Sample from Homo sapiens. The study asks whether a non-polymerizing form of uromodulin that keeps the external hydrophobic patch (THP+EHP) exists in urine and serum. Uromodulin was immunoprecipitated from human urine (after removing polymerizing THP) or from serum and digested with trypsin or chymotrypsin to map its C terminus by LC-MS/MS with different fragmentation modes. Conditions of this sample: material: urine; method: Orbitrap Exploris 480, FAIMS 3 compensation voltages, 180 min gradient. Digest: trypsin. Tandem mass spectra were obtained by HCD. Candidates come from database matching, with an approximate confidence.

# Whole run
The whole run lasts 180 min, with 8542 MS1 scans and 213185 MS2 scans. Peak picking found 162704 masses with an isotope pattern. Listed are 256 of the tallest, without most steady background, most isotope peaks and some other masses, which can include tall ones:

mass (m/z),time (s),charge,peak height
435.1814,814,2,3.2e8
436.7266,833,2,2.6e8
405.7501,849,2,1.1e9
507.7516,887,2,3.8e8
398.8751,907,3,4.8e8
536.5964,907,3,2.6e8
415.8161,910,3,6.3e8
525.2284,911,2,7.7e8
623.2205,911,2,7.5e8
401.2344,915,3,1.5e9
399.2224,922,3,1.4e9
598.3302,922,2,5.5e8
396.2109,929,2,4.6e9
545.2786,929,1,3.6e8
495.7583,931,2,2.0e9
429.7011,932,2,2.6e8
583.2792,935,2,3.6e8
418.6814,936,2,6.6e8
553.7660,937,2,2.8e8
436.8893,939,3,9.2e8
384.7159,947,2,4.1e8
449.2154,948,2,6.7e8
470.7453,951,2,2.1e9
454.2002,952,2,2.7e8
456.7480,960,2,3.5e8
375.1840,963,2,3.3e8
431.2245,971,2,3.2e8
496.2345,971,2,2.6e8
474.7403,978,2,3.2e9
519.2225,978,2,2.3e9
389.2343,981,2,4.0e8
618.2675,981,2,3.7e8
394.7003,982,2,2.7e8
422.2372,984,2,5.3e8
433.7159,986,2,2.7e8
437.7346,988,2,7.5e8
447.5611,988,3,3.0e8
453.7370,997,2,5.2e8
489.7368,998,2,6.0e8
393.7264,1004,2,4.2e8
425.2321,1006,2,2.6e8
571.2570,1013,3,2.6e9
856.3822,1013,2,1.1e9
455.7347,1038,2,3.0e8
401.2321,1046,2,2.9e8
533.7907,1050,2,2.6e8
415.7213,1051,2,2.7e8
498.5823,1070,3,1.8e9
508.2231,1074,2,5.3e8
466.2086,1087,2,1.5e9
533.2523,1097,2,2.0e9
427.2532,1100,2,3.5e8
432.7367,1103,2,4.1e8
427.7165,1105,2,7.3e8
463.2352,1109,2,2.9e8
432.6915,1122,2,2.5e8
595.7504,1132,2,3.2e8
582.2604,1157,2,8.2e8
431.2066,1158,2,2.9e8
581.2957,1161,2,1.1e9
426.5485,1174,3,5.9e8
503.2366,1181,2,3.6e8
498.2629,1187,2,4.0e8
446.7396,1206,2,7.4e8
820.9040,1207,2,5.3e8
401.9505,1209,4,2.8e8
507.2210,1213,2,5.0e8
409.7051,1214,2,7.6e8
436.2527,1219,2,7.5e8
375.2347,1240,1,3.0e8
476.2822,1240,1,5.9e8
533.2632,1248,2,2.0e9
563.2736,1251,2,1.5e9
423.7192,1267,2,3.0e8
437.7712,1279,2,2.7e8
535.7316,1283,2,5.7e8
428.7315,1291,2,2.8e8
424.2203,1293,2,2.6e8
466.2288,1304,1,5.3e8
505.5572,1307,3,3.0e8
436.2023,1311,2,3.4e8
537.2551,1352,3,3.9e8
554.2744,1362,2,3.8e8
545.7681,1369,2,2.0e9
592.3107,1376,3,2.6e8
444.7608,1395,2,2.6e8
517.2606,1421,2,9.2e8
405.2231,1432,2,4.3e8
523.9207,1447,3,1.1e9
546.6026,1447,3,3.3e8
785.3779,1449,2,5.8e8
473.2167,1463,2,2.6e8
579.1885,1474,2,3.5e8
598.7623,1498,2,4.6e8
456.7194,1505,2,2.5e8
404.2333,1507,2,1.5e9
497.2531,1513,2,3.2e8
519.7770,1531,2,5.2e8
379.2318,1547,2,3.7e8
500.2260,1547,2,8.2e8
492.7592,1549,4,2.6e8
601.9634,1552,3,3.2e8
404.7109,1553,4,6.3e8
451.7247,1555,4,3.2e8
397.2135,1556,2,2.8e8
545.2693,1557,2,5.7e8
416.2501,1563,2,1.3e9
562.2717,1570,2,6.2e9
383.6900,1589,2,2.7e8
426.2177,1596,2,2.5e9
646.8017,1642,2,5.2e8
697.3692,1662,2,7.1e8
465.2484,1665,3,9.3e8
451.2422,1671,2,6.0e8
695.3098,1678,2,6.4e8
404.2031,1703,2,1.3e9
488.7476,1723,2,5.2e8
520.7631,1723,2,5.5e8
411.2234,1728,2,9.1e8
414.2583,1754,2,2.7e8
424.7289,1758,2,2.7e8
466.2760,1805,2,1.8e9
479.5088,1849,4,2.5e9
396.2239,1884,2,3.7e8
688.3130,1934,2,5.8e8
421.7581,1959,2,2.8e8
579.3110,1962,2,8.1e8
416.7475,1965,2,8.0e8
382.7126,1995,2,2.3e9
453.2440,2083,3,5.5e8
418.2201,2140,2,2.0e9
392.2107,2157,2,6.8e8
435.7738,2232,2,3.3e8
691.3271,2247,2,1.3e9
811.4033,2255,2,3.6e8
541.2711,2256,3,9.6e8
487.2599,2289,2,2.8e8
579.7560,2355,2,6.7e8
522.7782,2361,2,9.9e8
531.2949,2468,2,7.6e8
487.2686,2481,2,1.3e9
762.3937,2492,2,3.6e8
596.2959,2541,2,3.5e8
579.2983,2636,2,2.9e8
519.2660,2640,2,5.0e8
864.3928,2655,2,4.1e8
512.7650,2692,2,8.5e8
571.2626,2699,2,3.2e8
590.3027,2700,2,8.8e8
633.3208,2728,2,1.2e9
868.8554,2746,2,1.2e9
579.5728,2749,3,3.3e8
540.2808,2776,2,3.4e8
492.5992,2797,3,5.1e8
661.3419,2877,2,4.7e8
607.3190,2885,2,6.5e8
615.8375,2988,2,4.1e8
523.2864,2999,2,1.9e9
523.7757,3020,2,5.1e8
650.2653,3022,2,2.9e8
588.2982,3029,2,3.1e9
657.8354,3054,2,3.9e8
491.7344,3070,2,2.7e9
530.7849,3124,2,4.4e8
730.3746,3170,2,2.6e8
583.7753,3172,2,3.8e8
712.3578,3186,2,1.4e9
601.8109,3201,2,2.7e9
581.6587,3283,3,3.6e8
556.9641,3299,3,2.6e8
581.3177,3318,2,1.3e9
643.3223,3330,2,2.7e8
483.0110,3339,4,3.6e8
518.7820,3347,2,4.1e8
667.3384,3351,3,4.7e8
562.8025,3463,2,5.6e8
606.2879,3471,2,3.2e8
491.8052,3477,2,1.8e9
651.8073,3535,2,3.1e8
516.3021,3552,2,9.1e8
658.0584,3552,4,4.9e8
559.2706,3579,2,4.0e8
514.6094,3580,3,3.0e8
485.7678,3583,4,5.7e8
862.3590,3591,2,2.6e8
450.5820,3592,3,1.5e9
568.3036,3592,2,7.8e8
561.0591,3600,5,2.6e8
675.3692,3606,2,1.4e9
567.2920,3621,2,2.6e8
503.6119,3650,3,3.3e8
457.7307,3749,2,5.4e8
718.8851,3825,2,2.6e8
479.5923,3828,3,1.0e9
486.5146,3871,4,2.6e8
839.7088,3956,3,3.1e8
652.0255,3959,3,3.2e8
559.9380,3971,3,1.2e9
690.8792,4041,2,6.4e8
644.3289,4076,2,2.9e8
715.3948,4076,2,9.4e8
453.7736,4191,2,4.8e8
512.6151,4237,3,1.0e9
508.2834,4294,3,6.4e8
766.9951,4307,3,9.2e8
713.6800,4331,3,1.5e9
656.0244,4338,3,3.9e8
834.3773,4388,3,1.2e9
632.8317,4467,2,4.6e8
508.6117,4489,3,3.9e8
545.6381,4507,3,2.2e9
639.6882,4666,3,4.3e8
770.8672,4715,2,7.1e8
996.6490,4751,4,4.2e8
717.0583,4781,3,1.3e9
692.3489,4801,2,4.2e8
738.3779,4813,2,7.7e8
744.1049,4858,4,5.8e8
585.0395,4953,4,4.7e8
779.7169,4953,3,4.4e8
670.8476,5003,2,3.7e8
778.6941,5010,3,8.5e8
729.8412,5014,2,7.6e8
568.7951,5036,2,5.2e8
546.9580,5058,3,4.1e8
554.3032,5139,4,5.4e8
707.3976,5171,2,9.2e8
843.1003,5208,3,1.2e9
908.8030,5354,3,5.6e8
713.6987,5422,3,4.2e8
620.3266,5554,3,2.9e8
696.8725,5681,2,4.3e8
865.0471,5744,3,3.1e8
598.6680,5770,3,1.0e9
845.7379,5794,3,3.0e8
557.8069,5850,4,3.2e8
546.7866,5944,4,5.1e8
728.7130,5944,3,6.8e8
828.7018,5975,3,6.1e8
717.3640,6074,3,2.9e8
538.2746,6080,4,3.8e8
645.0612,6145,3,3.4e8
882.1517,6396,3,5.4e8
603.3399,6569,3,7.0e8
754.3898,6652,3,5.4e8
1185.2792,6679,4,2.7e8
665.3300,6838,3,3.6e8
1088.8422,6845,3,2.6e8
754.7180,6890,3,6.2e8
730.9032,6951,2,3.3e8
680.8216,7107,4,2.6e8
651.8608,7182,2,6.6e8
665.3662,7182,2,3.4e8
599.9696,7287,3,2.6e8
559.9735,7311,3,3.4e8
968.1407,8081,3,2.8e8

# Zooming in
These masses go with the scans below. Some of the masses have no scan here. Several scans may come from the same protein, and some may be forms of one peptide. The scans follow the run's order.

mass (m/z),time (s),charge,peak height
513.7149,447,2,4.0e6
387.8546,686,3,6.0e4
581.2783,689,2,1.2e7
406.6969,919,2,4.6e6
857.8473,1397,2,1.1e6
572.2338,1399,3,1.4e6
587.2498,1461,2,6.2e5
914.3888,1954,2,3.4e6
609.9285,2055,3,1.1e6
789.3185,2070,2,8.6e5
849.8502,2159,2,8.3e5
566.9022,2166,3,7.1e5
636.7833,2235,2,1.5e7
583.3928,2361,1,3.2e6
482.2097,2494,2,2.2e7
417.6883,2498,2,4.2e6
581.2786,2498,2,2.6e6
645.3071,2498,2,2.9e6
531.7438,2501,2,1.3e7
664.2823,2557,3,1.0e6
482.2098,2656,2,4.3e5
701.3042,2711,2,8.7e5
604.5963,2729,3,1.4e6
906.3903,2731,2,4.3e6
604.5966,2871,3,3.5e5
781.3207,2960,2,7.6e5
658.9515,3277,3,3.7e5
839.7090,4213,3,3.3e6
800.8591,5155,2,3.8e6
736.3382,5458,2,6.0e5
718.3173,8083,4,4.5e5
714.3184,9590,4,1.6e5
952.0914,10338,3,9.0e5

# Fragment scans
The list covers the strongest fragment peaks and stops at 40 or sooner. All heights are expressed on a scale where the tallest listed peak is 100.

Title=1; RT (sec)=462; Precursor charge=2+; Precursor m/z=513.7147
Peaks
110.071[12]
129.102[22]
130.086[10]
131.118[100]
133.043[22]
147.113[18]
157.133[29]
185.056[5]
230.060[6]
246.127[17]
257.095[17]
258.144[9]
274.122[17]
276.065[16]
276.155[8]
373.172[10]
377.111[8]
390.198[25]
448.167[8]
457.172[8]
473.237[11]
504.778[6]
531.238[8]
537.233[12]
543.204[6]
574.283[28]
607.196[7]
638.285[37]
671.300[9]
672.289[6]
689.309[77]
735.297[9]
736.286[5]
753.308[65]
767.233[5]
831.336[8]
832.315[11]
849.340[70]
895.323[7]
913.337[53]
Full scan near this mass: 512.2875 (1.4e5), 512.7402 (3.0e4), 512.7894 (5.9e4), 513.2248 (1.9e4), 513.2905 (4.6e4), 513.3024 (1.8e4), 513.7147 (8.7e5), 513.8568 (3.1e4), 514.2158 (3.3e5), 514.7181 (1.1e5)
Plausible peptides:
* LC(cam)DTM(ox)NEK: confident, 99%
Annotation: y1-H2O at 129.102; y1-NH3 at 130.086; imm C(cam) at 133.043; y1 at 147.113; a2 at 246.127; y2-H2O at 258.144; b2 at 274.122; y2 at 276.155; y3-NH3 at 373.172; internal C(cam)DT at 377.111; y3 at 390.198; y7-H2O(2+) at 448.167; y7(2+) at 457.172; y4-CH4SO at 473.237; y4 at 537.233; y5-CH4SO at 574.283; y5 at 638.285; y6-CH4SO at 689.309; y6-H2O at 735.297; y6-NH3 at 736.286; y6 at 753.308; y7-CH4SO at 849.340; y7-H2O at 895.323; y7 at 913.337

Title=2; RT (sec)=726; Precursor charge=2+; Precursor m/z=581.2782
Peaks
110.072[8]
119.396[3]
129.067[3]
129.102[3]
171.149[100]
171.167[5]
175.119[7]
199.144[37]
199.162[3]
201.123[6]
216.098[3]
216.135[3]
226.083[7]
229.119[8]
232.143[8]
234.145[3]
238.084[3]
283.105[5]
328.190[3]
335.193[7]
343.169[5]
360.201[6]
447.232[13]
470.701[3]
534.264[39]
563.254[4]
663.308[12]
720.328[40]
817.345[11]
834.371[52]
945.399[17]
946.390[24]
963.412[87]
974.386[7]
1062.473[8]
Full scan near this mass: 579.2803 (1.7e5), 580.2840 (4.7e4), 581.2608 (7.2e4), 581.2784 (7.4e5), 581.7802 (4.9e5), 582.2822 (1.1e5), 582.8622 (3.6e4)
Plausible peptides:
* VVENGESSQGR: confident, 99%
Annotation: a2 at 171.149; y1 at 175.119; b2 at 199.144; internal VE-CO at 201.123; internal SQ at 216.098; internal VE at 229.119; y2 at 232.143; b3 at 328.190; y3-NH3 at 343.169; y3 at 360.201; y4 at 447.232; y5 at 534.264; y6 at 663.308; y7 at 720.328; y8-NH3 at 817.345; y8 at 834.371; y9-H2O at 945.399; y9-NH3 at 946.390; y9 at 963.412; y10 at 1062.473

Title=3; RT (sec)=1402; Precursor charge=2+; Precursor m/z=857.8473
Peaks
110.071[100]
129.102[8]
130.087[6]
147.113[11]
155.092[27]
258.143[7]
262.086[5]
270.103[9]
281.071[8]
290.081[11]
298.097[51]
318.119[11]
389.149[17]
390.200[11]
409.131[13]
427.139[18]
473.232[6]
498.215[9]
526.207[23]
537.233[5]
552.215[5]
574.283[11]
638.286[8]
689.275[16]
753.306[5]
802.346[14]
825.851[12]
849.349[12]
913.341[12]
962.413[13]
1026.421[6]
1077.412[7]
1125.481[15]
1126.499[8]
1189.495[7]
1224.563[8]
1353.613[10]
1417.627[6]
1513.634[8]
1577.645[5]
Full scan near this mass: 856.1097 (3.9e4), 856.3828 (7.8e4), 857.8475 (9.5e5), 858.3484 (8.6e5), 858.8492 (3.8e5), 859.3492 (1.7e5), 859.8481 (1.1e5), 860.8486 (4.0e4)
Against scan 1, this peptide measures about 688.27 Da heavier. Shared peaks include scan 1's y1, y3, y4, y5, y6 and y7.
Plausible peptides:
* HC(cam)EVYLC(cam)DTM(ox)NEK: confident, 99%
Annotation: imm H at 110.071; y1-H2O at 129.102; y1-NH3 at 130.087; y1 at 147.113; y2-H2O at 258.143; internal M(ox)N at 262.086; a2 at 270.103; internal C(cam)E at 290.081; b2 at 298.097; internal C(cam)EV at 389.149; y3 at 390.200; b3-H2O at 409.131; b3 at 427.139; y4-CH4SO at 473.232; a4 at 498.215; b4 at 526.207; y4 at 537.233; internal C(cam)EVY at 552.215; y5-CH4SO at 574.283; y5 at 638.286; b5 at 689.275; y6 at 753.306; b6 at 802.346; precursor-CH4SO(2+) at 825.851; y7 at 913.341; y8 at 1026.421; b8 at 1077.412; y9-CH4SO at 1125.481; y9 at 1189.495; y10-CH4SO at 1224.563; y12-CH4SO at 1513.634; y12 at 1577.645

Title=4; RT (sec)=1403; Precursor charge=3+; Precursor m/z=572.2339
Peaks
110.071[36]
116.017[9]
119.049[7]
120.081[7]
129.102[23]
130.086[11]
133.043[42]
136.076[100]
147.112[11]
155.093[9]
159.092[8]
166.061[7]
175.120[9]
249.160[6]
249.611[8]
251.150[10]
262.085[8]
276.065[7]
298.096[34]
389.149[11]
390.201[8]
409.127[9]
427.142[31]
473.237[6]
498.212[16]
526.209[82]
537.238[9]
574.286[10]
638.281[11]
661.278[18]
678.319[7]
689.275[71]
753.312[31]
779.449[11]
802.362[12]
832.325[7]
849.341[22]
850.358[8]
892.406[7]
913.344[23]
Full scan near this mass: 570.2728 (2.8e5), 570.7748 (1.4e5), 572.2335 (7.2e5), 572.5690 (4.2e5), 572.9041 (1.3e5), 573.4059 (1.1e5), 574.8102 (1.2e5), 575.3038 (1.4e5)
Same neutral mass as scan 3, at another charge and at about the same time. Shared peaks include that scan's b5, b6, y1, y3, y4, y5, y6 and y7.
Plausible peptides:
* HC(cam)EVYLC(cam)DTM(ox)NEK: confident, 99%
Annotation: imm H at 110.071; y1-H2O at 129.102; y1-NH3 at 130.086; imm C(cam) at 133.043; imm Y at 136.076; y1 at 147.112; internal M(ox)N at 262.085; internal C(cam)D at 276.065; b2 at 298.096; internal C(cam)EV at 389.149; y3 at 390.201; b3-H2O at 409.127; b3 at 427.142; y4-CH4SO at 473.237; a4 at 498.212; b4 at 526.209; y4 at 537.238; y5-CH4SO at 574.286; y5 at 638.281; a5 at 661.278; b5 at 689.275; y6 at 753.312; b6 at 802.362; y7-CH4SO at 849.341; y7 at 913.344

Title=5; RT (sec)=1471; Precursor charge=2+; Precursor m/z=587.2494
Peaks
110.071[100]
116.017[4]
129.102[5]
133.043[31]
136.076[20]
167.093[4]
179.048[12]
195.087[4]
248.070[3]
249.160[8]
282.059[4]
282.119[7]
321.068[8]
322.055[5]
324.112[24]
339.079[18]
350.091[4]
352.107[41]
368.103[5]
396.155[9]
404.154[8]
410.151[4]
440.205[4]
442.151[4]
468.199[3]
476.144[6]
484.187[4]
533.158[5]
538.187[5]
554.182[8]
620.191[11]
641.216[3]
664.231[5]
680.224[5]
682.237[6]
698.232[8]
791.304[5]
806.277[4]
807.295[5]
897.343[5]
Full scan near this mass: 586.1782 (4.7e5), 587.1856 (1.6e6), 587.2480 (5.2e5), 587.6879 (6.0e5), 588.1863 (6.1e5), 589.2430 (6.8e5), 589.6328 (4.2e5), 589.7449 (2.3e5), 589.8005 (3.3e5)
Plausible peptides:
* YLC(cam)DTMNEK: possible, 55%
Annotation: y1-H2O at 129.102; imm C(cam) at 133.043; imm Y at 136.076; a2 at 249.160; y7 at 897.343

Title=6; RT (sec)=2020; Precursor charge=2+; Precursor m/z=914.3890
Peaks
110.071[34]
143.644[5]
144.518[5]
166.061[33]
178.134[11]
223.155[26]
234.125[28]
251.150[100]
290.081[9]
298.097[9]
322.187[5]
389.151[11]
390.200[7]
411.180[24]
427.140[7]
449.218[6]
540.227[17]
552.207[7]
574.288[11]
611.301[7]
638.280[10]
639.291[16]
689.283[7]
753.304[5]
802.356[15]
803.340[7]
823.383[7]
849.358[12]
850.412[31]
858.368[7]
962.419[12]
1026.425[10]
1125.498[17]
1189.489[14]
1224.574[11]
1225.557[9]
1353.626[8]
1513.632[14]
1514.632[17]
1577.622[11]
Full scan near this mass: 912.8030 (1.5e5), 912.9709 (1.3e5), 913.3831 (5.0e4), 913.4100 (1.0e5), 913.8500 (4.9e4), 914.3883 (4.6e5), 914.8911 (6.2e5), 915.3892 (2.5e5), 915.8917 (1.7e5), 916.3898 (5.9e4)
Against scan 3, this peptide measures about 113.08 Da heavier. Recurring here: that scan's y3, y5, y6, y8, y9 and y12. Shifted by that mass: scan 3's b2 to 411.180 (b3 here), b3 to 540.227 (b4 here), b4 to 639.291 (b5 here), b5 to 802.356 (b6 here).
Plausible peptides:
* LHC(cam)EVYLC(cam)DTM(ox)NEK: confident, 99%
Annotation: imm H at 110.071; a2 at 223.155; b2 at 251.150; internal C(cam)E at 290.081; internal HC(cam) at 298.097; internal C(cam)EV at 389.151; y3 at 390.200; b3 at 411.180; internal HC(cam)E at 427.140; b7-H2O(2+) at 449.218; b4 at 540.227; a5 at 611.301; y5 at 638.280; b5 at 639.291; y6 at 753.304; b6 at 802.356; y8-CH4SO at 962.419; y8 at 1026.425; y9 at 1189.489; y12-CH4SO at 1513.632; y12-CH4SO+i at 1514.632; y12 at 1577.622

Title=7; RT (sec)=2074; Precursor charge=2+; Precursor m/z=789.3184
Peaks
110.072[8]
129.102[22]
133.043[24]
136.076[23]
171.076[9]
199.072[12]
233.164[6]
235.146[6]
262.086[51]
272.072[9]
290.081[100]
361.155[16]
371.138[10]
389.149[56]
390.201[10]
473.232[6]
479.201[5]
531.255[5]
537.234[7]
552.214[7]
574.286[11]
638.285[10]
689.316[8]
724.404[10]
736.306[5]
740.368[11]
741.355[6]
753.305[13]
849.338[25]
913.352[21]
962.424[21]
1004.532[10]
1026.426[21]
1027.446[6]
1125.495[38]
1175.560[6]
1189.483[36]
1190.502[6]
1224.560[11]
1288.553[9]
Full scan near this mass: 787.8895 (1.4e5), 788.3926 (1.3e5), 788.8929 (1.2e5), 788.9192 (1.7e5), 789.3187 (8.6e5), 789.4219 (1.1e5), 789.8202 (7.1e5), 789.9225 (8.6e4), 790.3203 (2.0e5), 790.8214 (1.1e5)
Compared with scan 4, this peptide measures about 137.06 Da lighter. The peaks in common include scan 4's y3, y4, y5, y6 and y7. Shifted by that mass: scan 4's b3 to 290.081 (b2 here), b4 to 389.149 (b3 here), b5 to 552.214 (b4 here).
Plausible peptides:
* C(cam)EVYLC(cam)DTM(ox)NEK: confident, 99%
Annotation: y1-H2O at 129.102; a1 at 133.043; imm Y at 136.076; a2 at 262.086; b2-H2O at 272.072; b2 at 290.081; a3 at 361.155; b3-H2O at 371.138; b3 at 389.149; y3 at 390.201; y4 at 537.234; b4 at 552.214; y5-CH4SO at 574.286; y5 at 638.285; y6-CH4SO at 689.316; y6 at 753.305; y7-CH4SO at 849.338; y7 at 913.352; y8-CH4SO at 962.424; y8 at 1026.426; y9-CH4SO at 1125.495; y9 at 1189.483; y10-CH4SO at 1224.560; y10 at 1288.553

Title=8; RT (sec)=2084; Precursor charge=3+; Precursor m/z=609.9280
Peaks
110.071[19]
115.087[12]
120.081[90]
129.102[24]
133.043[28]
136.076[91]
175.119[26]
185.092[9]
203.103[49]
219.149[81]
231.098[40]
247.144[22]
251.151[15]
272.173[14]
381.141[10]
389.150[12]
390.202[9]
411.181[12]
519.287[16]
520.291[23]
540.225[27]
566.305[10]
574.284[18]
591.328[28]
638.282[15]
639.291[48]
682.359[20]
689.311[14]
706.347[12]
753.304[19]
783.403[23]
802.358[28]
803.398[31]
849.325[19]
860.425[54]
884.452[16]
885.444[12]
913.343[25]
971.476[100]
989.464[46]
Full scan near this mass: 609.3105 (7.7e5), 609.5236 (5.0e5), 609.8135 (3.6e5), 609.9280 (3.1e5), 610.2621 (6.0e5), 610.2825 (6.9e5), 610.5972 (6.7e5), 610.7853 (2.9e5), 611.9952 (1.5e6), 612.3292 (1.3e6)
Same neutral mass as scan 6, at another charge. The peaks in common include scan 6's b2, b3, b4, b5, b6, y3, y5 and y6.
Plausible peptides:
* LHC(cam)EVYLC(cam)DTM(ox)NEK: confident, 99%
Annotation: imm H at 110.071; y1-H2O at 129.102; imm C(cam) at 133.043; imm Y at 136.076; b2 at 251.151; internal C(cam)EV at 389.150; y3 at 390.202; b3 at 411.181; b4 at 540.225; y5-CH4SO at 574.284; y5 at 638.282; b5 at 639.291; y6-CH4SO at 689.311; y6 at 753.304; b6 at 802.358; y13-NH3(2+) at 849.325; y7 at 913.343

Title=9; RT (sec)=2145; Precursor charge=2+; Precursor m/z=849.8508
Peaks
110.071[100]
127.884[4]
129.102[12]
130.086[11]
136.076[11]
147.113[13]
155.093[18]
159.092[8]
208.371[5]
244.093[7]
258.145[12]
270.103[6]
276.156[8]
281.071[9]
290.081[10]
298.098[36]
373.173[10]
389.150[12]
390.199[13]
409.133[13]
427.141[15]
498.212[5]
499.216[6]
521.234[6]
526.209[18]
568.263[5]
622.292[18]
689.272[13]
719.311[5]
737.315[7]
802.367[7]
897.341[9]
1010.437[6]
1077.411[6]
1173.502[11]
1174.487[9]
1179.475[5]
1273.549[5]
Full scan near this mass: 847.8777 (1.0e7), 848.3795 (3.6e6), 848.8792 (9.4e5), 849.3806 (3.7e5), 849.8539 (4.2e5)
Relative to scan 4, this peptide measures about 15.99 Da lighter. The peaks in common include scan 4's b2, b3, b4, b5, b6, y1 and y3. Shifted by that mass: that scan's y4 to 521.234, y5 to 622.292, y6 to 737.315, y7 to 897.341.
Plausible peptides:
* HC(cam)EVYLC(cam)DTMNEK: confident, 99%
Annotation: imm H at 110.071; y1-H2O at 129.102; y1-NH3 at 130.086; imm Y at 136.076; y1 at 147.113; internal NE at 244.093; y2-H2O at 258.145; a2 at 270.103; y2 at 276.156; internal C(cam)E at 290.081; b2 at 298.098; y3-NH3 at 373.173; internal C(cam)EV at 389.150; y3 at 390.199; b3-H2O at 409.133; b3 at 427.141; a4 at 498.212; y4 at 521.234; b4 at 526.209; y5 at 622.292; b5 at 689.272; y6-H2O at 719.311; y6 at 737.315; b6 at 802.367; y7 at 897.341; y8 at 1010.437; b8 at 1077.411; y9 at 1173.502

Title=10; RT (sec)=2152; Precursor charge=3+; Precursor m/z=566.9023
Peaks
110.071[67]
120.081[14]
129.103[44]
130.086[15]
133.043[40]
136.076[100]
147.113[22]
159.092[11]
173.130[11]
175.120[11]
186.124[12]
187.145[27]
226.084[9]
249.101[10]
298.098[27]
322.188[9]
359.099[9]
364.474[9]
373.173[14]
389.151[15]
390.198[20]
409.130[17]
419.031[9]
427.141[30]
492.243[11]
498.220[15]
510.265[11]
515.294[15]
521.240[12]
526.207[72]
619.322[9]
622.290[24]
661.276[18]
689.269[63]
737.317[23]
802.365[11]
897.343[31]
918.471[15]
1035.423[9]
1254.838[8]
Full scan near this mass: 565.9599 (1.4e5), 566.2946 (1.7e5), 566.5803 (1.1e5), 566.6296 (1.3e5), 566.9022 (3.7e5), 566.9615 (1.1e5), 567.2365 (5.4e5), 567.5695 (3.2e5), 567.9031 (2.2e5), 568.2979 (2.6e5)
The same neutral mass as scan 9, in a different charge state and at about the same time. Recurring here: scan 9's b5, b6, y1, y3, y4, y5, y6 and y7.
Plausible peptides:
* HC(cam)EVYLC(cam)DTMNEK: confident, 99%
Annotation: imm H at 110.071; y1-H2O at 129.103; y1-NH3 at 130.086; imm C(cam) at 133.043; imm Y at 136.076; y1 at 147.113; b2 at 298.098; y3-NH3 at 373.173; internal C(cam)EV at 389.151; y3 at 390.198; b3-H2O at 409.130; b3 at 427.141; y4 at 521.240; b4 at 526.207; y5 at 622.290; a5 at 661.276; b5 at 689.269; y6 at 737.317; b6 at 802.365; y7 at 897.343

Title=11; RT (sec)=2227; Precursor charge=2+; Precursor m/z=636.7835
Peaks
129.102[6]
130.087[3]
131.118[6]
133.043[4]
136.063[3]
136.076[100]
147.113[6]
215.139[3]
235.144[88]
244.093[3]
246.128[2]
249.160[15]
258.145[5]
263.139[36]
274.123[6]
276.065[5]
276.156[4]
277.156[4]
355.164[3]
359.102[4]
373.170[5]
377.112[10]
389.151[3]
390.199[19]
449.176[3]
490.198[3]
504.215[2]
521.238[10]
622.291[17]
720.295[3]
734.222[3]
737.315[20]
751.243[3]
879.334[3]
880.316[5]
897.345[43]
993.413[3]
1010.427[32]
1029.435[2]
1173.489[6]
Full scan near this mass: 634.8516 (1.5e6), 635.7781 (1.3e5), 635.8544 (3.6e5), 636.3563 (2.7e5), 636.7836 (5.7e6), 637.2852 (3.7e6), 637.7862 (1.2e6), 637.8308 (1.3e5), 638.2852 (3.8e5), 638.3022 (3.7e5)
Against scan 10, the neutral mass is about 426.13 Da lighter. Shared peaks include that scan's y1, y3, y4, y5, y6 and y7. Moved by the same mass: scan 10's b5 to 263.139 (b2 here).
Plausible peptides:
* VYLC(cam)DTMNEK: confident, 99%
Annotation: y1-H2O at 129.102; y1-NH3 at 130.087; imm C(cam) at 133.043; imm Y at 136.076; y1 at 147.113; a2 at 235.144; internal NE at 244.093; internal LC(cam)-CO at 246.128; internal YL-CO at 249.160; y2-H2O at 258.145; b2 at 263.139; internal LC(cam) at 274.123; internal C(cam)D at 276.065; y2 at 276.156; internal YL at 277.156; internal C(cam)DT-H2O at 359.102; y3-NH3 at 373.170; internal C(cam)DT at 377.112; internal LC(cam)D at 389.151; y3 at 390.199; y7(2+) at 449.176; internal LC(cam)DT at 490.198; y4-NH3 at 504.215; y4 at 521.238; y5 at 622.291; y6 at 737.315; y7-H2O at 879.334; y7-NH3 at 880.316; y7 at 897.345; y8 at 1010.427; y9 at 1173.489

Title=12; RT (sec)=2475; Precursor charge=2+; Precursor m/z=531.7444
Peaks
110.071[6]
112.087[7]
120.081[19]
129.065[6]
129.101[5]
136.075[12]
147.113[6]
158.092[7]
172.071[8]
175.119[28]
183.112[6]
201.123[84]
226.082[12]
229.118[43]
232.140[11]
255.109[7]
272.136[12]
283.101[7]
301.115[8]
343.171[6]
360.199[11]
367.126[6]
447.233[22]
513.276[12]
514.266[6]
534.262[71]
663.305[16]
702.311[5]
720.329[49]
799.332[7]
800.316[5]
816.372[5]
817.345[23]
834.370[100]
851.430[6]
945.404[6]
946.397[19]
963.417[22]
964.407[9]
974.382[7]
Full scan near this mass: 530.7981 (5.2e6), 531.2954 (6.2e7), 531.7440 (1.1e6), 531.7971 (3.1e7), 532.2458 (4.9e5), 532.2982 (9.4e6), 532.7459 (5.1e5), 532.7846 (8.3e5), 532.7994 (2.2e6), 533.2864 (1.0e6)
Compared with scan 2, this peptide measures about 99.07 Da lighter. The peaks in common include scan 2's y2, y3, y4, y5, y6, y7, y8 and y9. Moved by the same mass: that scan's b3 to 229.118 (b2 here).
Plausible peptides:
* VENGESSQGR: confident, 99%
Annotation: imm R-NH3 at 112.087; y1-NH3 at 158.092; internal NG at 172.071; y1 at 175.119; a2 at 201.123; b2 at 229.118; y2 at 232.140; internal ENG-H2O at 283.101; internal ENG at 301.115; y3-NH3 at 343.171; y3 at 360.199; y4 at 447.233; y5 at 534.262; y6 at 663.305; y7-H2O at 702.311; y7 at 720.329; y8-NH3 at 817.345; y8 at 834.370; y9-H2O at 945.404; y9 at 963.417

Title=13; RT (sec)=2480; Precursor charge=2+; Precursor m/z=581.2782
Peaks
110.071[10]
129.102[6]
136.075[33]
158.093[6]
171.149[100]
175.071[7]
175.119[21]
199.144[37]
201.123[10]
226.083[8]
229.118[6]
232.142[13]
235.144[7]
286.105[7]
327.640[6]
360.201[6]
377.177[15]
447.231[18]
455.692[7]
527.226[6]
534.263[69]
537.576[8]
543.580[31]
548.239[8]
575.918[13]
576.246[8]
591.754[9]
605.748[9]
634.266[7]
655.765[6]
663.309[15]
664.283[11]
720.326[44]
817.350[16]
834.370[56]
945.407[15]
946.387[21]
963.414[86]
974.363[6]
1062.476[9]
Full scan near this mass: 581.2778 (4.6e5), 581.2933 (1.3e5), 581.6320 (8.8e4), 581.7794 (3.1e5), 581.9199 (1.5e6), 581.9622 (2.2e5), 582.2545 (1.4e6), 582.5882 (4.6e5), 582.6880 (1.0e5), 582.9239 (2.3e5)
The same precursor as scan 2, but 29 min later. The peaks in common include scan 2's y3, y4, y5, y6, y7, y8, y9 and y10.
Plausible peptides:
* VVENGESSQGR: confident, 99%
Annotation: y1-NH3 at 158.093; a2 at 171.149; internal SS at 175.071; y1 at 175.119; b2 at 199.144; internal VE-CO at 201.123; internal VE at 229.118; y2 at 232.142; y3 at 360.201; y4 at 447.231; y5 at 534.263; y6 at 663.309; y7 at 720.326; y8-NH3 at 817.350; y8 at 834.370; y9-H2O at 945.407; y9-NH3 at 946.387; y9 at 963.414; y10 at 1062.476

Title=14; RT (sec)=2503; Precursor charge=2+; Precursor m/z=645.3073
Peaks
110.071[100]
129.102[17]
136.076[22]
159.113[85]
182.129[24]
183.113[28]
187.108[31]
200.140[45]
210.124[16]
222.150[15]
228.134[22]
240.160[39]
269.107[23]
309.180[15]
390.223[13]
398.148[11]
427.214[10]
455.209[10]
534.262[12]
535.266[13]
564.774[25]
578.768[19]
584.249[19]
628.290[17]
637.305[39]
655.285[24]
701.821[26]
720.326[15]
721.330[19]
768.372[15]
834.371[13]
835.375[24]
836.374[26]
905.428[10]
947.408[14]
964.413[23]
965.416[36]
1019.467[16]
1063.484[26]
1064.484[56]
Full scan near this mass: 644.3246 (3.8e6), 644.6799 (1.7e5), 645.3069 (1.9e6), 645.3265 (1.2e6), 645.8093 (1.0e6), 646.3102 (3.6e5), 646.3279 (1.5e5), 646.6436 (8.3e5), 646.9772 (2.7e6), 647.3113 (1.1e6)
Relative to scan 2, the neutral mass is about 128.06 Da heavier. The peaks in common include that scan's y5, y7 and y8.
Plausible peptides:
* QVVENGESSQGR: likely, 80%
Annotation: a2 at 200.140; b2-H2O at 210.124; b2 at 228.134; y5 at 534.262; y7 at 720.326; y8 at 834.371

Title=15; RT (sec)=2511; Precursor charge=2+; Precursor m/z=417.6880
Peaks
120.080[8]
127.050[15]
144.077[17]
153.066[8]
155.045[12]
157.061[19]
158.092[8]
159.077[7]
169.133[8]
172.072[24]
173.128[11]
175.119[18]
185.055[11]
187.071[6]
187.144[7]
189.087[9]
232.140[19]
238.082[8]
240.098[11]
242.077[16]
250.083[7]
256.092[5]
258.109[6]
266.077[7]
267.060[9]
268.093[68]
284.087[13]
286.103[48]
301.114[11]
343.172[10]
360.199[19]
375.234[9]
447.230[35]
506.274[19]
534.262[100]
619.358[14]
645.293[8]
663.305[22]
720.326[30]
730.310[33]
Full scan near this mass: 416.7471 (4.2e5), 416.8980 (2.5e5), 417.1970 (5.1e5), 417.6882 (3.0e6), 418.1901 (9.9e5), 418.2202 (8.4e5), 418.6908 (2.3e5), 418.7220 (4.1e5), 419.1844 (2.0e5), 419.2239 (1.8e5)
Relative to scan 12, this peptide measures about 228.11 Da lighter. Recurring here: that scan's y1, y2, y3, y4, y5, y6 and y7.
Plausible peptides:
* NGESSQGR: confident, 99%
Annotation: a2 at 144.077; b2-NH3 at 155.045; y1-NH3 at 158.092; internal GE-CO at 159.077; b2 at 172.072; y1 at 175.119; internal GE at 187.071; y2 at 232.140; b3-NH3 at 284.087; b3 at 301.114; y3-NH3 at 343.172; y3 at 360.199; y4 at 447.230; y5 at 534.262; y6-H2O at 645.293; y6 at 663.305; y7 at 720.326

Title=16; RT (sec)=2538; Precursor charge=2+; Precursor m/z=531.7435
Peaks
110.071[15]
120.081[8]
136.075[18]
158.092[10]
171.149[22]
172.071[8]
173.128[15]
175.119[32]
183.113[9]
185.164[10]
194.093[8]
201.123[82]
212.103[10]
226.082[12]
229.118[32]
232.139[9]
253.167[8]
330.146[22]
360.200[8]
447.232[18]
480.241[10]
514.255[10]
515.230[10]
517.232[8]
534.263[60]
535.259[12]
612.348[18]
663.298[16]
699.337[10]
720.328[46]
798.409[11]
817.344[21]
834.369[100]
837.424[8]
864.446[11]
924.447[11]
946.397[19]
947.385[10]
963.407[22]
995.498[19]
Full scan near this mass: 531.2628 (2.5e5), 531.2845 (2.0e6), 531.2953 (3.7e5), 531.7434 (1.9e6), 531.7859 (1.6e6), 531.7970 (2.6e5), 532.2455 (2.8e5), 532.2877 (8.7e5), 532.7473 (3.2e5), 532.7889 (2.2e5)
The same precursor as scan 12. The peaks in common include scan 12's y2, y3, y4, y5, y6, y7, y8 and y9.
Plausible peptides:
* VENGESSQGR: confident, 99%
Annotation: y1-NH3 at 158.092; internal NG at 172.071; y1 at 175.119; a2 at 201.123; b2 at 229.118; y2 at 232.139; y3 at 360.200; y4 at 447.232; y5-NH3 at 517.232; y5 at 534.263; y6 at 663.298; y7 at 720.328; y8-NH3 at 817.344; y8 at 834.369; y9-NH3 at 946.397; y9 at 963.407

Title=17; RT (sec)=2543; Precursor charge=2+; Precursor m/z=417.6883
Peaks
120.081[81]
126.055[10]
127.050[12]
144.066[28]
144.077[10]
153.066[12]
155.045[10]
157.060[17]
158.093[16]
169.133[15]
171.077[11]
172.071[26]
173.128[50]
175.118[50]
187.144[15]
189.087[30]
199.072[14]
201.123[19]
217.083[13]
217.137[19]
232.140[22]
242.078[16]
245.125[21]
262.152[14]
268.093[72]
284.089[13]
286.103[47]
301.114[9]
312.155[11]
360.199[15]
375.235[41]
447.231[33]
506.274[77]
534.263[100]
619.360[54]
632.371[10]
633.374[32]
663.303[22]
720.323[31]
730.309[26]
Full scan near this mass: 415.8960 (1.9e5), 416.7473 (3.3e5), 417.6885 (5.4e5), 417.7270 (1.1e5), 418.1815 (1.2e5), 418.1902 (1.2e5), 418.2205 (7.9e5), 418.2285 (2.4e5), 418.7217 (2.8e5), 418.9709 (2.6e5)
The same precursor as scan 15. Shared peaks include scan 15's b3, y1, y2, y3, y4, y5, y6 and y7.
Plausible peptides:
* NGESSQGR: confident, 99%
Annotation: a2 at 144.077; b2-NH3 at 155.045; y1-NH3 at 158.093; b2 at 172.071; y1 at 175.118; y2 at 232.140; b3-NH3 at 284.089; b3 at 301.114; y3 at 360.199; y4 at 447.231; y5 at 534.263; y6 at 663.303; y7 at 720.323

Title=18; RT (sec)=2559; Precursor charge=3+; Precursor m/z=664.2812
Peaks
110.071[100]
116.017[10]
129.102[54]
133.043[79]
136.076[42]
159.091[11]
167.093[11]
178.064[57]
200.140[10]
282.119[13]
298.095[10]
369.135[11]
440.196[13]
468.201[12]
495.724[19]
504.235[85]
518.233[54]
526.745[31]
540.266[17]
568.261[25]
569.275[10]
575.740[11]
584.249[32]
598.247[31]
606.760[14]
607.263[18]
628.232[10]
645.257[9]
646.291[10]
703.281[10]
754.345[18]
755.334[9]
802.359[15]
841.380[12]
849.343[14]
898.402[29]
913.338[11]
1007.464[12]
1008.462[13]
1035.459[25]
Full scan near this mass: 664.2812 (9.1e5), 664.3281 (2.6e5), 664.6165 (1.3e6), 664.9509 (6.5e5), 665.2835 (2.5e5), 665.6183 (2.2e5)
Compared with scan 8, this peptide measures about 163.06 Da heavier. Recurring here: scan 8's y7. Shifted by that mass: that scan's b4 to 703.281 (b5 here), b5 to 802.359 (b6 here).
Plausible peptides:
* YLHC(cam)EVYLC(cam)DTM(ox)NEK: possible, 60%
Annotation: imm H at 110.071; y1-H2O at 129.102; imm C(cam) at 133.043; imm Y at 136.076; b5 at 703.281; b6 at 802.359; b13-H2O(2+) at 849.343; y7 at 913.338

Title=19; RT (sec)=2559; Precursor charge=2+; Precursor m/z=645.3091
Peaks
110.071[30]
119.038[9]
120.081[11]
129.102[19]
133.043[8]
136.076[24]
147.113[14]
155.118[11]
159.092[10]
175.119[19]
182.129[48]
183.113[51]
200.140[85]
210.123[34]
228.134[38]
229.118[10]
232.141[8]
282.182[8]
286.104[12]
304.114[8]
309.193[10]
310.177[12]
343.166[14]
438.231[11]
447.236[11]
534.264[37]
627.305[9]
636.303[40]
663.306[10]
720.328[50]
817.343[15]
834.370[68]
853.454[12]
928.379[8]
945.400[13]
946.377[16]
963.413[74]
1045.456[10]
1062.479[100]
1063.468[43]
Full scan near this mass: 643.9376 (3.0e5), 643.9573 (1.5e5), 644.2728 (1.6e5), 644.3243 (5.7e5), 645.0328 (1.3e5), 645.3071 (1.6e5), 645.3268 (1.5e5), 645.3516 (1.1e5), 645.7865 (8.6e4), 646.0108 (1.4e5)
Relative to scan 2, this peptide measures about 128.06 Da heavier. The peaks in common include scan 2's y2, y4, y5, y6, y7, y8, y9 and y10.
Plausible peptides:
* QVVENGESSQGR: confident, 99%
Annotation: y1 at 175.119; a2 at 200.140; b2-H2O at 210.123; b2 at 228.134; internal VE at 229.118; y2 at 232.141; internal ESS-H2O at 286.104; internal ESS at 304.114; b3-H2O at 309.193; b3-NH3 at 310.177; b4-H2O at 438.231; y4 at 447.236; y5 at 534.264; b6 at 627.305; precursor-H2O(2+) at 636.303; y6 at 663.306; y7 at 720.328; y8-NH3 at 817.343; y8 at 834.370; y9-H2O at 945.400; y9 at 963.413; y10-NH3 at 1045.456; y10 at 1062.479

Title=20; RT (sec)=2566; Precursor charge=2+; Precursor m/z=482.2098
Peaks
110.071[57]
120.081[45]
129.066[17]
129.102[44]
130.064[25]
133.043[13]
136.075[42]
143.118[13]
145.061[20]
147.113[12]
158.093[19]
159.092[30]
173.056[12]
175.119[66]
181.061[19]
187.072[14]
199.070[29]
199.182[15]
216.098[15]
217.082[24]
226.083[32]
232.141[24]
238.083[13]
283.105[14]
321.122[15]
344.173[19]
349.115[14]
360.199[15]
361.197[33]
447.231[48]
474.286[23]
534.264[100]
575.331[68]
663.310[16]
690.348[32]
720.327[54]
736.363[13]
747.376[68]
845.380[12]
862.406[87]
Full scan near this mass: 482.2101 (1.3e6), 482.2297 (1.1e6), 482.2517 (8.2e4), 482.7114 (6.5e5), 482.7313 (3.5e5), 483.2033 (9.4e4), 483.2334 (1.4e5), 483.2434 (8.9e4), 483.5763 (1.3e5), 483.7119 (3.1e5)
Against scan 16, this peptide measures about 99.07 Da lighter. Shared peaks include scan 16's y1, y2, y3, y4, y5, y6 and y7.
Plausible peptides:
* ENGESSQGR: confident, 99%
Annotation: y1-NH3 at 158.093; y1 at 175.119; a2 at 216.098; b2-H2O at 226.083; y2 at 232.141; b3-H2O at 283.105; y3 at 360.199; y4 at 447.231; y5 at 534.264; y6 at 663.310; y7 at 720.327

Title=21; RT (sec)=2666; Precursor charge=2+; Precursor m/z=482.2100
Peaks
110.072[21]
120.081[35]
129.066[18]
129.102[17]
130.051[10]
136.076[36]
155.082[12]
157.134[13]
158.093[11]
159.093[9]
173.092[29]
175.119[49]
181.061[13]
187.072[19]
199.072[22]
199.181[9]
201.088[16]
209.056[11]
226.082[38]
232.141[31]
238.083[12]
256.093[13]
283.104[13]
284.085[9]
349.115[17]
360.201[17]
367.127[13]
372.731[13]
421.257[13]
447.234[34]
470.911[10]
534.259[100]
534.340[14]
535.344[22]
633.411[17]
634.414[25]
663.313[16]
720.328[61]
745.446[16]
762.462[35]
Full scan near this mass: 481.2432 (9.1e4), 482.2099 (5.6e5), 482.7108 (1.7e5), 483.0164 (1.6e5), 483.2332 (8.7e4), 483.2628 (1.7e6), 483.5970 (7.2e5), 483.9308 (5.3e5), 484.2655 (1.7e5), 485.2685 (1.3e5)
Same precursor as scan 20, but 2 min later. Recurring here: scan 20's y1, y2, y3, y4, y5, y6 and y7.
Plausible peptides:
* ENGESSQGR: confident, 99%
Annotation: y1-NH3 at 158.093; y1 at 175.119; internal GE at 187.072; b2-H2O at 226.082; y2 at 232.141; b3-H2O at 283.104; b3-NH3 at 284.085; y3 at 360.201; y4 at 447.234; y5 at 534.259; y6 at 663.313; y7 at 720.328

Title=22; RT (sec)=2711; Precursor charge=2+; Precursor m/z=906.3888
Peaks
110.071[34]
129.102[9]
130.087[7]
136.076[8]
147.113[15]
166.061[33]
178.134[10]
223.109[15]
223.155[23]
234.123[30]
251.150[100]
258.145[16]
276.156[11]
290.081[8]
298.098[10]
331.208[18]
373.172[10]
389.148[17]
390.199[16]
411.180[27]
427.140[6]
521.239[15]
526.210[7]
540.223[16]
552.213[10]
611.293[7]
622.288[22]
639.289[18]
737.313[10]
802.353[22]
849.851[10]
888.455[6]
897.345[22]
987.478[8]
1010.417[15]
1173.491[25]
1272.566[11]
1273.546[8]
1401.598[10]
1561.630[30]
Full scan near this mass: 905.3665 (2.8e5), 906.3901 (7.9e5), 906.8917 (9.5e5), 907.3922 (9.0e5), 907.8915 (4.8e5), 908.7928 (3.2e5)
Against scan 8, the neutral mass is about 16.00 Da lighter. Recurring here: that scan's b2, b3, b4, b5, b6 and y3. Moved by the same mass: scan 8's y5 to 622.288, y6 to 737.313, y7 to 897.345.
Plausible peptides:
* LHC(cam)EVYLC(cam)DTMNEK: confident, 99%
Annotation: imm H at 110.071; y1-H2O at 129.102; y1-NH3 at 130.087; imm Y at 136.076; y1 at 147.113; a2 at 223.155; b2 at 251.150; y2-H2O at 258.145; y2 at 276.156; internal C(cam)E at 290.081; internal HC(cam) at 298.098; y3-NH3 at 373.172; internal C(cam)EV at 389.148; y3 at 390.199; b3 at 411.180; internal HC(cam)E at 427.140; y4 at 521.239; internal HC(cam)EV at 526.210; b4 at 540.223; internal C(cam)EVY at 552.213; a5 at 611.293; y5 at 622.288; b5 at 639.289; y6 at 737.313; b6 at 802.353; y13(2+) at 849.851; y7 at 897.345; y8 at 1010.417; y9 at 1173.491; y10 at 1272.566; b10-H2O at 1273.546; y11 at 1401.598; y12 at 1561.630

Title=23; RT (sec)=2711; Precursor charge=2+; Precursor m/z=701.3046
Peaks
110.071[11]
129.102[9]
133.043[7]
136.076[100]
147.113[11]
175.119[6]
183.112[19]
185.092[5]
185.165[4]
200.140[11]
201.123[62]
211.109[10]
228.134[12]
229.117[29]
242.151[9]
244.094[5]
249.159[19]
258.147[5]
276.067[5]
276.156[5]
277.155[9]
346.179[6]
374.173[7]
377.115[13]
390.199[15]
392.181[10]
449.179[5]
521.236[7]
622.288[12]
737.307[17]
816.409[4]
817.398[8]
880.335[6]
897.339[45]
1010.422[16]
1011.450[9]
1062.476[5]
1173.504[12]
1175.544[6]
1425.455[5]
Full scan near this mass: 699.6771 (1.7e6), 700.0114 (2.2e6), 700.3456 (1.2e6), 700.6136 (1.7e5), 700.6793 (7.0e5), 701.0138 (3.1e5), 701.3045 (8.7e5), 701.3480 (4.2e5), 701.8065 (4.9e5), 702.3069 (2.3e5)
Against scan 11, this peptide measures about 129.04 Da heavier. Recurring here: scan 11's y3, y4, y5, y6, y7, y7(2+), y8 and y9. Shifted by that mass: scan 11's b2 to 392.181 (b3 here).
Plausible peptides:
* EVYLC(cam)DTMNEK: confident, 99%
Annotation: y1-H2O at 129.102; imm C(cam) at 133.043; imm Y at 136.076; y1 at 147.113; a2 at 201.123; b2-H2O at 211.109; b2 at 229.117; internal NE at 244.094; internal YL-CO at 249.159; y2-H2O at 258.147; internal C(cam)D at 276.067; y2 at 276.156; internal YL at 277.155; b3-H2O at 374.173; internal C(cam)DT at 377.115; y3 at 390.199; b3 at 392.181; y7(2+) at 449.179; y4 at 521.236; y5 at 622.288; y6 at 737.307; y7-NH3 at 880.335; y7 at 897.339; y8 at 1010.422; y9 at 1173.504

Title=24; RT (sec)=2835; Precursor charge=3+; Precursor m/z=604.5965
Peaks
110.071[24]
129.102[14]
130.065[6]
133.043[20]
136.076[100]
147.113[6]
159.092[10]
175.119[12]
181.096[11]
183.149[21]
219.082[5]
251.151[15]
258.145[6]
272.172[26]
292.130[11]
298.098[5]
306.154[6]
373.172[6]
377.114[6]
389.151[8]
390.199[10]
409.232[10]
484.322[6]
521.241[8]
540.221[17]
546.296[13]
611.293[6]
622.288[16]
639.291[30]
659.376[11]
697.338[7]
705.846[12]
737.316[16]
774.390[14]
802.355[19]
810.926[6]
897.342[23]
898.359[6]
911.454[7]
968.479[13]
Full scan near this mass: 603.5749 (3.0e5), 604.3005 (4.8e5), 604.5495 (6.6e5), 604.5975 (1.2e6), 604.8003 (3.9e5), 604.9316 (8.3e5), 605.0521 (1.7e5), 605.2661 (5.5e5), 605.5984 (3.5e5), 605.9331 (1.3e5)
The same neutral mass as scan 22, at another charge, but 2 min later. The peaks in common include that scan's b5, b6, y1, y3, y4, y5, y6 and y7.
Plausible peptides:
* LHC(cam)EVYLC(cam)DTMNEK: confident, 99%
Annotation: imm H at 110.071; y1-H2O at 129.102; imm C(cam) at 133.043; imm Y at 136.076; y1 at 147.113; b2 at 251.151; y2-H2O at 258.145; internal HC(cam) at 298.098; y3-NH3 at 373.172; internal C(cam)DT at 377.114; internal C(cam)EV at 389.151; y3 at 390.199; y4 at 521.241; b4 at 540.221; a5 at 611.293; y5 at 622.288; b5 at 639.291; y6 at 737.316; b6 at 802.355; y7 at 897.342

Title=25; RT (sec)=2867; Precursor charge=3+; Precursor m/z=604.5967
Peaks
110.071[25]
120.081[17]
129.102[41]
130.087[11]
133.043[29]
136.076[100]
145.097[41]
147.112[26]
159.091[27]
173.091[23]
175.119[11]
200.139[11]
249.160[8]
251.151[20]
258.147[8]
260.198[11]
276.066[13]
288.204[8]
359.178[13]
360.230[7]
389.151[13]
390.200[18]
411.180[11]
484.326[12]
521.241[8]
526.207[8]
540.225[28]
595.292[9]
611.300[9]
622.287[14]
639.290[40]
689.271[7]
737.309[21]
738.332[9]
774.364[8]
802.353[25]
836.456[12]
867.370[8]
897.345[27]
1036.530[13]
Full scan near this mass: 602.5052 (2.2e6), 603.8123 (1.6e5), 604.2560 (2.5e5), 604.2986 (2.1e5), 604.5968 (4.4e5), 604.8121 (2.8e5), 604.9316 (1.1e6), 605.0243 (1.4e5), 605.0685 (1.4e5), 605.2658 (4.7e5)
Same precursor as scan 24. Shared peaks include scan 24's b5, b6, y1, y3, y4, y5, y6 and y7.
Plausible peptides:
* LHC(cam)EVYLC(cam)DTMNEK: confident, 99%
Annotation: imm H at 110.071; y1-H2O at 129.102; y1-NH3 at 130.087; imm C(cam) at 133.043; imm Y at 136.076; y1 at 147.112; b2 at 251.151; y2-H2O at 258.147; internal C(cam)D at 276.066; internal C(cam)EV at 389.151; y3 at 390.200; b3 at 411.180; y4 at 521.241; internal HC(cam)EV at 526.207; b4 at 540.225; a5 at 611.300; y5 at 622.287; b5 at 639.290; y6 at 737.309; a6 at 774.364; b6 at 802.353; y7 at 897.345

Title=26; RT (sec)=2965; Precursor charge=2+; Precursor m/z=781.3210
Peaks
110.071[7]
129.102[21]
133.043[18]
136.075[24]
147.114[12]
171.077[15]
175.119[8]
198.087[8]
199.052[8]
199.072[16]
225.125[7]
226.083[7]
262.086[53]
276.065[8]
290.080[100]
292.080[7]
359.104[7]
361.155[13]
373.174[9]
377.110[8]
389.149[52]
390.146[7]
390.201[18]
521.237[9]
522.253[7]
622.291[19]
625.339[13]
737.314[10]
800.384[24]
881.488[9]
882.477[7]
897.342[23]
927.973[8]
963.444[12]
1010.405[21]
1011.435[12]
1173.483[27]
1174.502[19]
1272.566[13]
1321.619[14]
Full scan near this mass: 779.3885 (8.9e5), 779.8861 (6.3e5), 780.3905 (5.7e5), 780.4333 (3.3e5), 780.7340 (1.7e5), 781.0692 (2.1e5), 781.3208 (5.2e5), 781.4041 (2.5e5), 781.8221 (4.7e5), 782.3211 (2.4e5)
Compared with scan 7, the neutral mass is about 15.99 Da lighter. Recurring here: that scan's b2, b3 and y3. Moved by the same mass: that scan's y4 to 521.237, y5 to 622.291, y6 to 737.314, y7 to 897.342, y9 to 1173.483.
Plausible peptides:
* C(cam)EVYLC(cam)DTMNEK: confident, 99%
Annotation: y1-H2O at 129.102; a1 at 133.043; imm Y at 136.075; y1 at 147.114; a2 at 262.086; internal C(cam)D at 276.065; b2 at 290.080; internal C(cam)DT-H2O at 359.104; a3 at 361.155; y3-NH3 at 373.174; internal C(cam)DT at 377.110; b3 at 389.149; y3 at 390.201; y4 at 521.237; y5 at 622.291; y6 at 737.314; y7 at 897.342; y9 at 1173.483; y10 at 1272.566

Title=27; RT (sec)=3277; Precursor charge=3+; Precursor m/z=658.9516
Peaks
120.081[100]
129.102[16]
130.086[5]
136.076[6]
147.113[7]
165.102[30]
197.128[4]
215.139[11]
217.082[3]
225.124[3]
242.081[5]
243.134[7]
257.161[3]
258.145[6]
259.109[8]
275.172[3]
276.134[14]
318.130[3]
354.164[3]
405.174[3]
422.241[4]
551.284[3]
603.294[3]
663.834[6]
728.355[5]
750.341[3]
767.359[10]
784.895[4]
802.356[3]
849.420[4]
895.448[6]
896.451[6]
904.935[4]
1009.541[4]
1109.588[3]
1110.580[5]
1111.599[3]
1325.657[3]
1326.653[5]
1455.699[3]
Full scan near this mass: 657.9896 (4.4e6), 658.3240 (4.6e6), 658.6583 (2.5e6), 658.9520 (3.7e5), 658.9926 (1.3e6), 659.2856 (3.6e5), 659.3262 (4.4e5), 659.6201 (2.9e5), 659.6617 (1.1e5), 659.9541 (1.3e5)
Plausible peptides:
* YLHC(cam)EVYLC(cam)DTMNEK: possible, 60%
Annotation: y1-H2O at 129.102; y1-NH3 at 130.086; imm Y at 136.076; y1 at 147.113; y2-H2O at 258.145; b6 at 802.356

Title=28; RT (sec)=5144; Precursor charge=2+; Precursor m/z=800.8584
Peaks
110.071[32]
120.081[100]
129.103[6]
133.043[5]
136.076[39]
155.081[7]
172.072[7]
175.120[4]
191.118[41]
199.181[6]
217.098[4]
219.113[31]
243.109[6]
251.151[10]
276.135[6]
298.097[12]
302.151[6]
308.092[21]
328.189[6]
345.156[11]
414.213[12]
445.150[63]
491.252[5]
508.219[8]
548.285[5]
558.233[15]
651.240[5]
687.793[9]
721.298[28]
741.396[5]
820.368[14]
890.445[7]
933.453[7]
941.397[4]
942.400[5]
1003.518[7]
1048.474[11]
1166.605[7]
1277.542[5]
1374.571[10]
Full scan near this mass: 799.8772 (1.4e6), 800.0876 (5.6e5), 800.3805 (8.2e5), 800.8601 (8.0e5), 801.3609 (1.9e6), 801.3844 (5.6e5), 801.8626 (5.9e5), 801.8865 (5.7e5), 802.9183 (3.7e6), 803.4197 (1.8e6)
Plausible peptides:
* FAGNYDLVYLHC(cam)E: confident, 99%
Annotation: imm H at 110.071; imm F at 120.081; imm C(cam) at 133.043; imm Y at 136.076; internal GN at 172.072; a2 at 191.118; b2 at 219.113; internal AGN at 243.109; internal LH at 251.151; b3 at 276.135; internal HC(cam) at 298.097; y2 at 308.092; internal DLV at 328.189; internal YLH at 414.213; y3 at 445.150; internal YDLV at 491.252; y4 at 558.233; b6-NH3 at 651.240; y5 at 721.298; y6 at 820.368; y7 at 933.453; y8 at 1048.474

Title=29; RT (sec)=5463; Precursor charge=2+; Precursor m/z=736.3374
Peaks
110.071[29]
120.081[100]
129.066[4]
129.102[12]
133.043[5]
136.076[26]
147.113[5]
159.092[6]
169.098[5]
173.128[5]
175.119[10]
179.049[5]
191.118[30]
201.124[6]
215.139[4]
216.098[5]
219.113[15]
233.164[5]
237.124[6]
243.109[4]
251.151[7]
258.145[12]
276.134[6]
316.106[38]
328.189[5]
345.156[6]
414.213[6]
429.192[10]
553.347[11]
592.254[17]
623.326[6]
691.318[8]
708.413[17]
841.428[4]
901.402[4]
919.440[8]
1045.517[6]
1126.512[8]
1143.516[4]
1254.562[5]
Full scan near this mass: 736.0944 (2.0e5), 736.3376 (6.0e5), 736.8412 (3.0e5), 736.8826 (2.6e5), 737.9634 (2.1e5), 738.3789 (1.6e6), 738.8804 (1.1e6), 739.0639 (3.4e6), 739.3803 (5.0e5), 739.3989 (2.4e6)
Compared with scan 28, the neutral mass is about 129.04 Da lighter. Shared peaks include that scan's b2 and b3. Moved by the same mass: scan 28's y2 to 179.049 (y1 here), y3 to 316.106 (y2 here), y4 to 429.192 (y3 here), y5 to 592.254 (y4 here), y6 to 691.318 (y5 here).
Plausible peptides:
* FAGNYDLVYLHC(cam): confident, 99%
Annotation: imm H at 110.071; imm F at 120.081; internal AG at 129.066; imm C(cam) at 133.043; imm Y at 136.076; y1 at 179.049; a2 at 191.118; b2 at 219.113; internal AGN at 243.109; internal LH at 251.151; b3 at 276.134; y2 at 316.106; internal DLV at 328.189; internal YLH at 414.213; y3 at 429.192; y4 at 592.254; y5 at 691.318; y7 at 919.440

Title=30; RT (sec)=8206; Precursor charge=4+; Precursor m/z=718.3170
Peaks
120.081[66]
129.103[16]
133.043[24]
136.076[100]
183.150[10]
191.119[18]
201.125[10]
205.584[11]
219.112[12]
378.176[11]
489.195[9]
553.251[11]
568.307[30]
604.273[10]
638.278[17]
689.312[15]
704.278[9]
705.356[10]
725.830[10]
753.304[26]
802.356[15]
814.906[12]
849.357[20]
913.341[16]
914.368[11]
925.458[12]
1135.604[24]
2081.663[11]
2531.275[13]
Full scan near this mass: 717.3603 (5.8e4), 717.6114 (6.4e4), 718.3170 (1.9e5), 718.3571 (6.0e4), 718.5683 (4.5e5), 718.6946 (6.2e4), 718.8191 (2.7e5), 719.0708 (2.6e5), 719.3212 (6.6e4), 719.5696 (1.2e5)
Against scan 8, the neutral mass is about 1042.48 Da heavier. The peaks in common include scan 8's y5, y6 and y7.
Plausible peptides:
* FAGNYDLVYLHC(cam)EVYLC(cam)DTM(ox)NEK: possible, 60%
Annotation: imm F at 120.081; y1-H2O at 129.103; imm C(cam) at 133.043; imm Y at 136.076; a2 at 191.119; b2 at 219.112; b5 at 553.251; y5 at 638.278; y6-CH4SO at 689.312; y6 at 753.304; y7 at 913.341

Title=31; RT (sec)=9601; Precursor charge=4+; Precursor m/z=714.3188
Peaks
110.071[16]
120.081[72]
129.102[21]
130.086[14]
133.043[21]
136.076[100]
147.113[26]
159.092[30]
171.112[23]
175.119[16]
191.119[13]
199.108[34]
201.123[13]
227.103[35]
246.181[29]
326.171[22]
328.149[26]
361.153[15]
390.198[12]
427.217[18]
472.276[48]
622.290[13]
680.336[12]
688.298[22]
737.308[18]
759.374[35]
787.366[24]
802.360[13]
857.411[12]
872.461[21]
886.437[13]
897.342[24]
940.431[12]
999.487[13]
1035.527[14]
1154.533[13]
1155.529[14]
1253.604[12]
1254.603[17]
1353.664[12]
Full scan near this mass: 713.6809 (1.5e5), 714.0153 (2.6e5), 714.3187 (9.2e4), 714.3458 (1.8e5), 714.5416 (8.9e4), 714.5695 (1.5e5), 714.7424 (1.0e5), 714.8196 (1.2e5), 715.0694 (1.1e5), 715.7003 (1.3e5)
Against scan 25, the neutral mass is about 1042.48 Da heavier. Shared peaks include that scan's y1, y3, y5, y6 and y7.
Plausible peptides:
* FAGNYDLVYLHC(cam)EVYLC(cam)DTMNEK: possible, 60%
Annotation: imm H at 110.071; imm F at 120.081; y1-H2O at 129.102; y1-NH3 at 130.086; imm C(cam) at 133.043; imm Y at 136.076; y1 at 147.113; a2 at 191.119; y3 at 390.198; y5 at 622.290; y6 at 737.308; y7 at 897.342
Looks chimeric with: TPEVTC(cam)VVVDVSHEDPEVK (3+), giving b2 at 199.108; y2 at 246.181; b3 at 328.149; b4 at 427.217; y4 at 472.276; b6 at 688.298; b7 at 787.366; b8 at 886.437; y8 at 940.431; y10 at 1154.533; y11 at 1253.604

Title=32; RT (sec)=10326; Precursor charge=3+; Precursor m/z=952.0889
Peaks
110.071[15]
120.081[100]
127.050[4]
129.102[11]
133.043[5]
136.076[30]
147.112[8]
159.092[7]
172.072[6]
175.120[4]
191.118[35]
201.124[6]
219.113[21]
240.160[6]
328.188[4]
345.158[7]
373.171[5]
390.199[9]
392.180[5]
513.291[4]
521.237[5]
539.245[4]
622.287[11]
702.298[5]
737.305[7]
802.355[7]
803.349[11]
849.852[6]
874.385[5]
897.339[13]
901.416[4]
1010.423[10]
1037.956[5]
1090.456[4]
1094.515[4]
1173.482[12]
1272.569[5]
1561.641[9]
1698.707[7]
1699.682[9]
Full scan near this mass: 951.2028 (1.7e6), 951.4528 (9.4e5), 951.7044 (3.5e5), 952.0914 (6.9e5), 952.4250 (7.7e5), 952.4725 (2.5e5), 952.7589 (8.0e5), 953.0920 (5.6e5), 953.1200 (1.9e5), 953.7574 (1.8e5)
Relative to scan 25, the neutral mass is about 1042.48 Da heavier. Shared peaks include that scan's y1, y3, y4, y5, y6 and y7.
Plausible peptides:
* FAGNYDLVYLHC(cam)EVYLC(cam)DTMNEK: confident, 99%
Annotation: imm H at 110.071; imm F at 120.081; y1-H2O at 129.102; imm C(cam) at 133.043; imm Y at 136.076; y1 at 147.112; internal GN at 172.072; a2 at 191.118; b2 at 219.113; internal DLV at 328.188; y3-NH3 at 373.171; y3 at 390.199; internal YDL at 392.180; y4 at 521.237; y5 at 622.287; y6 at 737.305; y13(2+) at 849.852; y7 at 897.339; y8 at 1010.423; y9 at 1173.482; y10 at 1272.569; y12 at 1561.641; y13 at 1698.707

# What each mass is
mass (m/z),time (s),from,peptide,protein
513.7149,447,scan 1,LC(cam)DTM(ox)NEK,UMOD
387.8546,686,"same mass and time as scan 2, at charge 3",VVENGESSQGR,UMOD
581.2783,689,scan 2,VVENGESSQGR,UMOD
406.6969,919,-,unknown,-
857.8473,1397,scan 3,HC(cam)EVYLC(cam)DTM(ox)NEK,UMOD
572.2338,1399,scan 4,HC(cam)EVYLC(cam)DTM(ox)NEK,UMOD
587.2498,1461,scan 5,YLC(cam)DTMNEK (uncertain),"UMOD, if the peptide is right"
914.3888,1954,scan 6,LHC(cam)EVYLC(cam)DTM(ox)NEK,UMOD
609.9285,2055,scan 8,LHC(cam)EVYLC(cam)DTM(ox)NEK,UMOD
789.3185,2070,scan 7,C(cam)EVYLC(cam)DTM(ox)NEK,UMOD
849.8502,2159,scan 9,HC(cam)EVYLC(cam)DTMNEK,UMOD
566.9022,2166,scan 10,HC(cam)EVYLC(cam)DTMNEK,UMOD
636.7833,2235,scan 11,VYLC(cam)DTMNEK,UMOD
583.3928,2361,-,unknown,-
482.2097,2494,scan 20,ENGESSQGR,UMOD
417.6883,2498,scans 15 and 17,NGESSQGR,UMOD
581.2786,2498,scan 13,VVENGESSQGR,UMOD
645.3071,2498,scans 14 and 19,QVVENGESSQGR,UMOD
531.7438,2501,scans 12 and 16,VENGESSQGR,UMOD
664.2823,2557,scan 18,YLHC(cam)EVYLC(cam)DTM(ox)NEK (uncertain),"UMOD, if the peptide is right"
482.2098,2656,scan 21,ENGESSQGR,UMOD
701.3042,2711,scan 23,EVYLC(cam)DTMNEK,UMOD
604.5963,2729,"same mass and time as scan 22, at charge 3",LHC(cam)EVYLC(cam)DTMNEK,UMOD
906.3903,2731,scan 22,LHC(cam)EVYLC(cam)DTMNEK,UMOD
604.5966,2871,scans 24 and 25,LHC(cam)EVYLC(cam)DTMNEK,UMOD
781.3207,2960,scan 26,C(cam)EVYLC(cam)DTMNEK,UMOD
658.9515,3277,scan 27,YLHC(cam)EVYLC(cam)DTMNEK (uncertain),"UMOD, if the peptide is right"
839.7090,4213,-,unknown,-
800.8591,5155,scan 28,FAGNYDLVYLHC(cam)E,UMOD
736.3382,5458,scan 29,FAGNYDLVYLHC(cam),UMOD
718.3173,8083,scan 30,FAGNYDLVYLHC(cam)EVYLC(cam)DTM(ox)NEK (uncertain),"UMOD, if the peptide is right"
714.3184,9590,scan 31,FAGNYDLVYLHC(cam)EVYLC(cam)DTMNEK (uncertain),"UMOD, if the peptide is right"
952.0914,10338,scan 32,FAGNYDLVYLHC(cam)EVYLC(cam)DTMNEK,UMOD

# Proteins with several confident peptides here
- Scans 1, 2, 3, 4, 6, 7, 8, 9, 10, 11, 12, 13, 15, 16, 17, 19, 20, 21, 22, 23, 24, 25, 26, 28, 29 and 32: 14 peptides of Uromodulin (UMOD, P07911). These scans cover residues 536-547 and 555-577 of its 640 residues. Scans 5, 14, 18, 27, 30 and 31 may belong here too.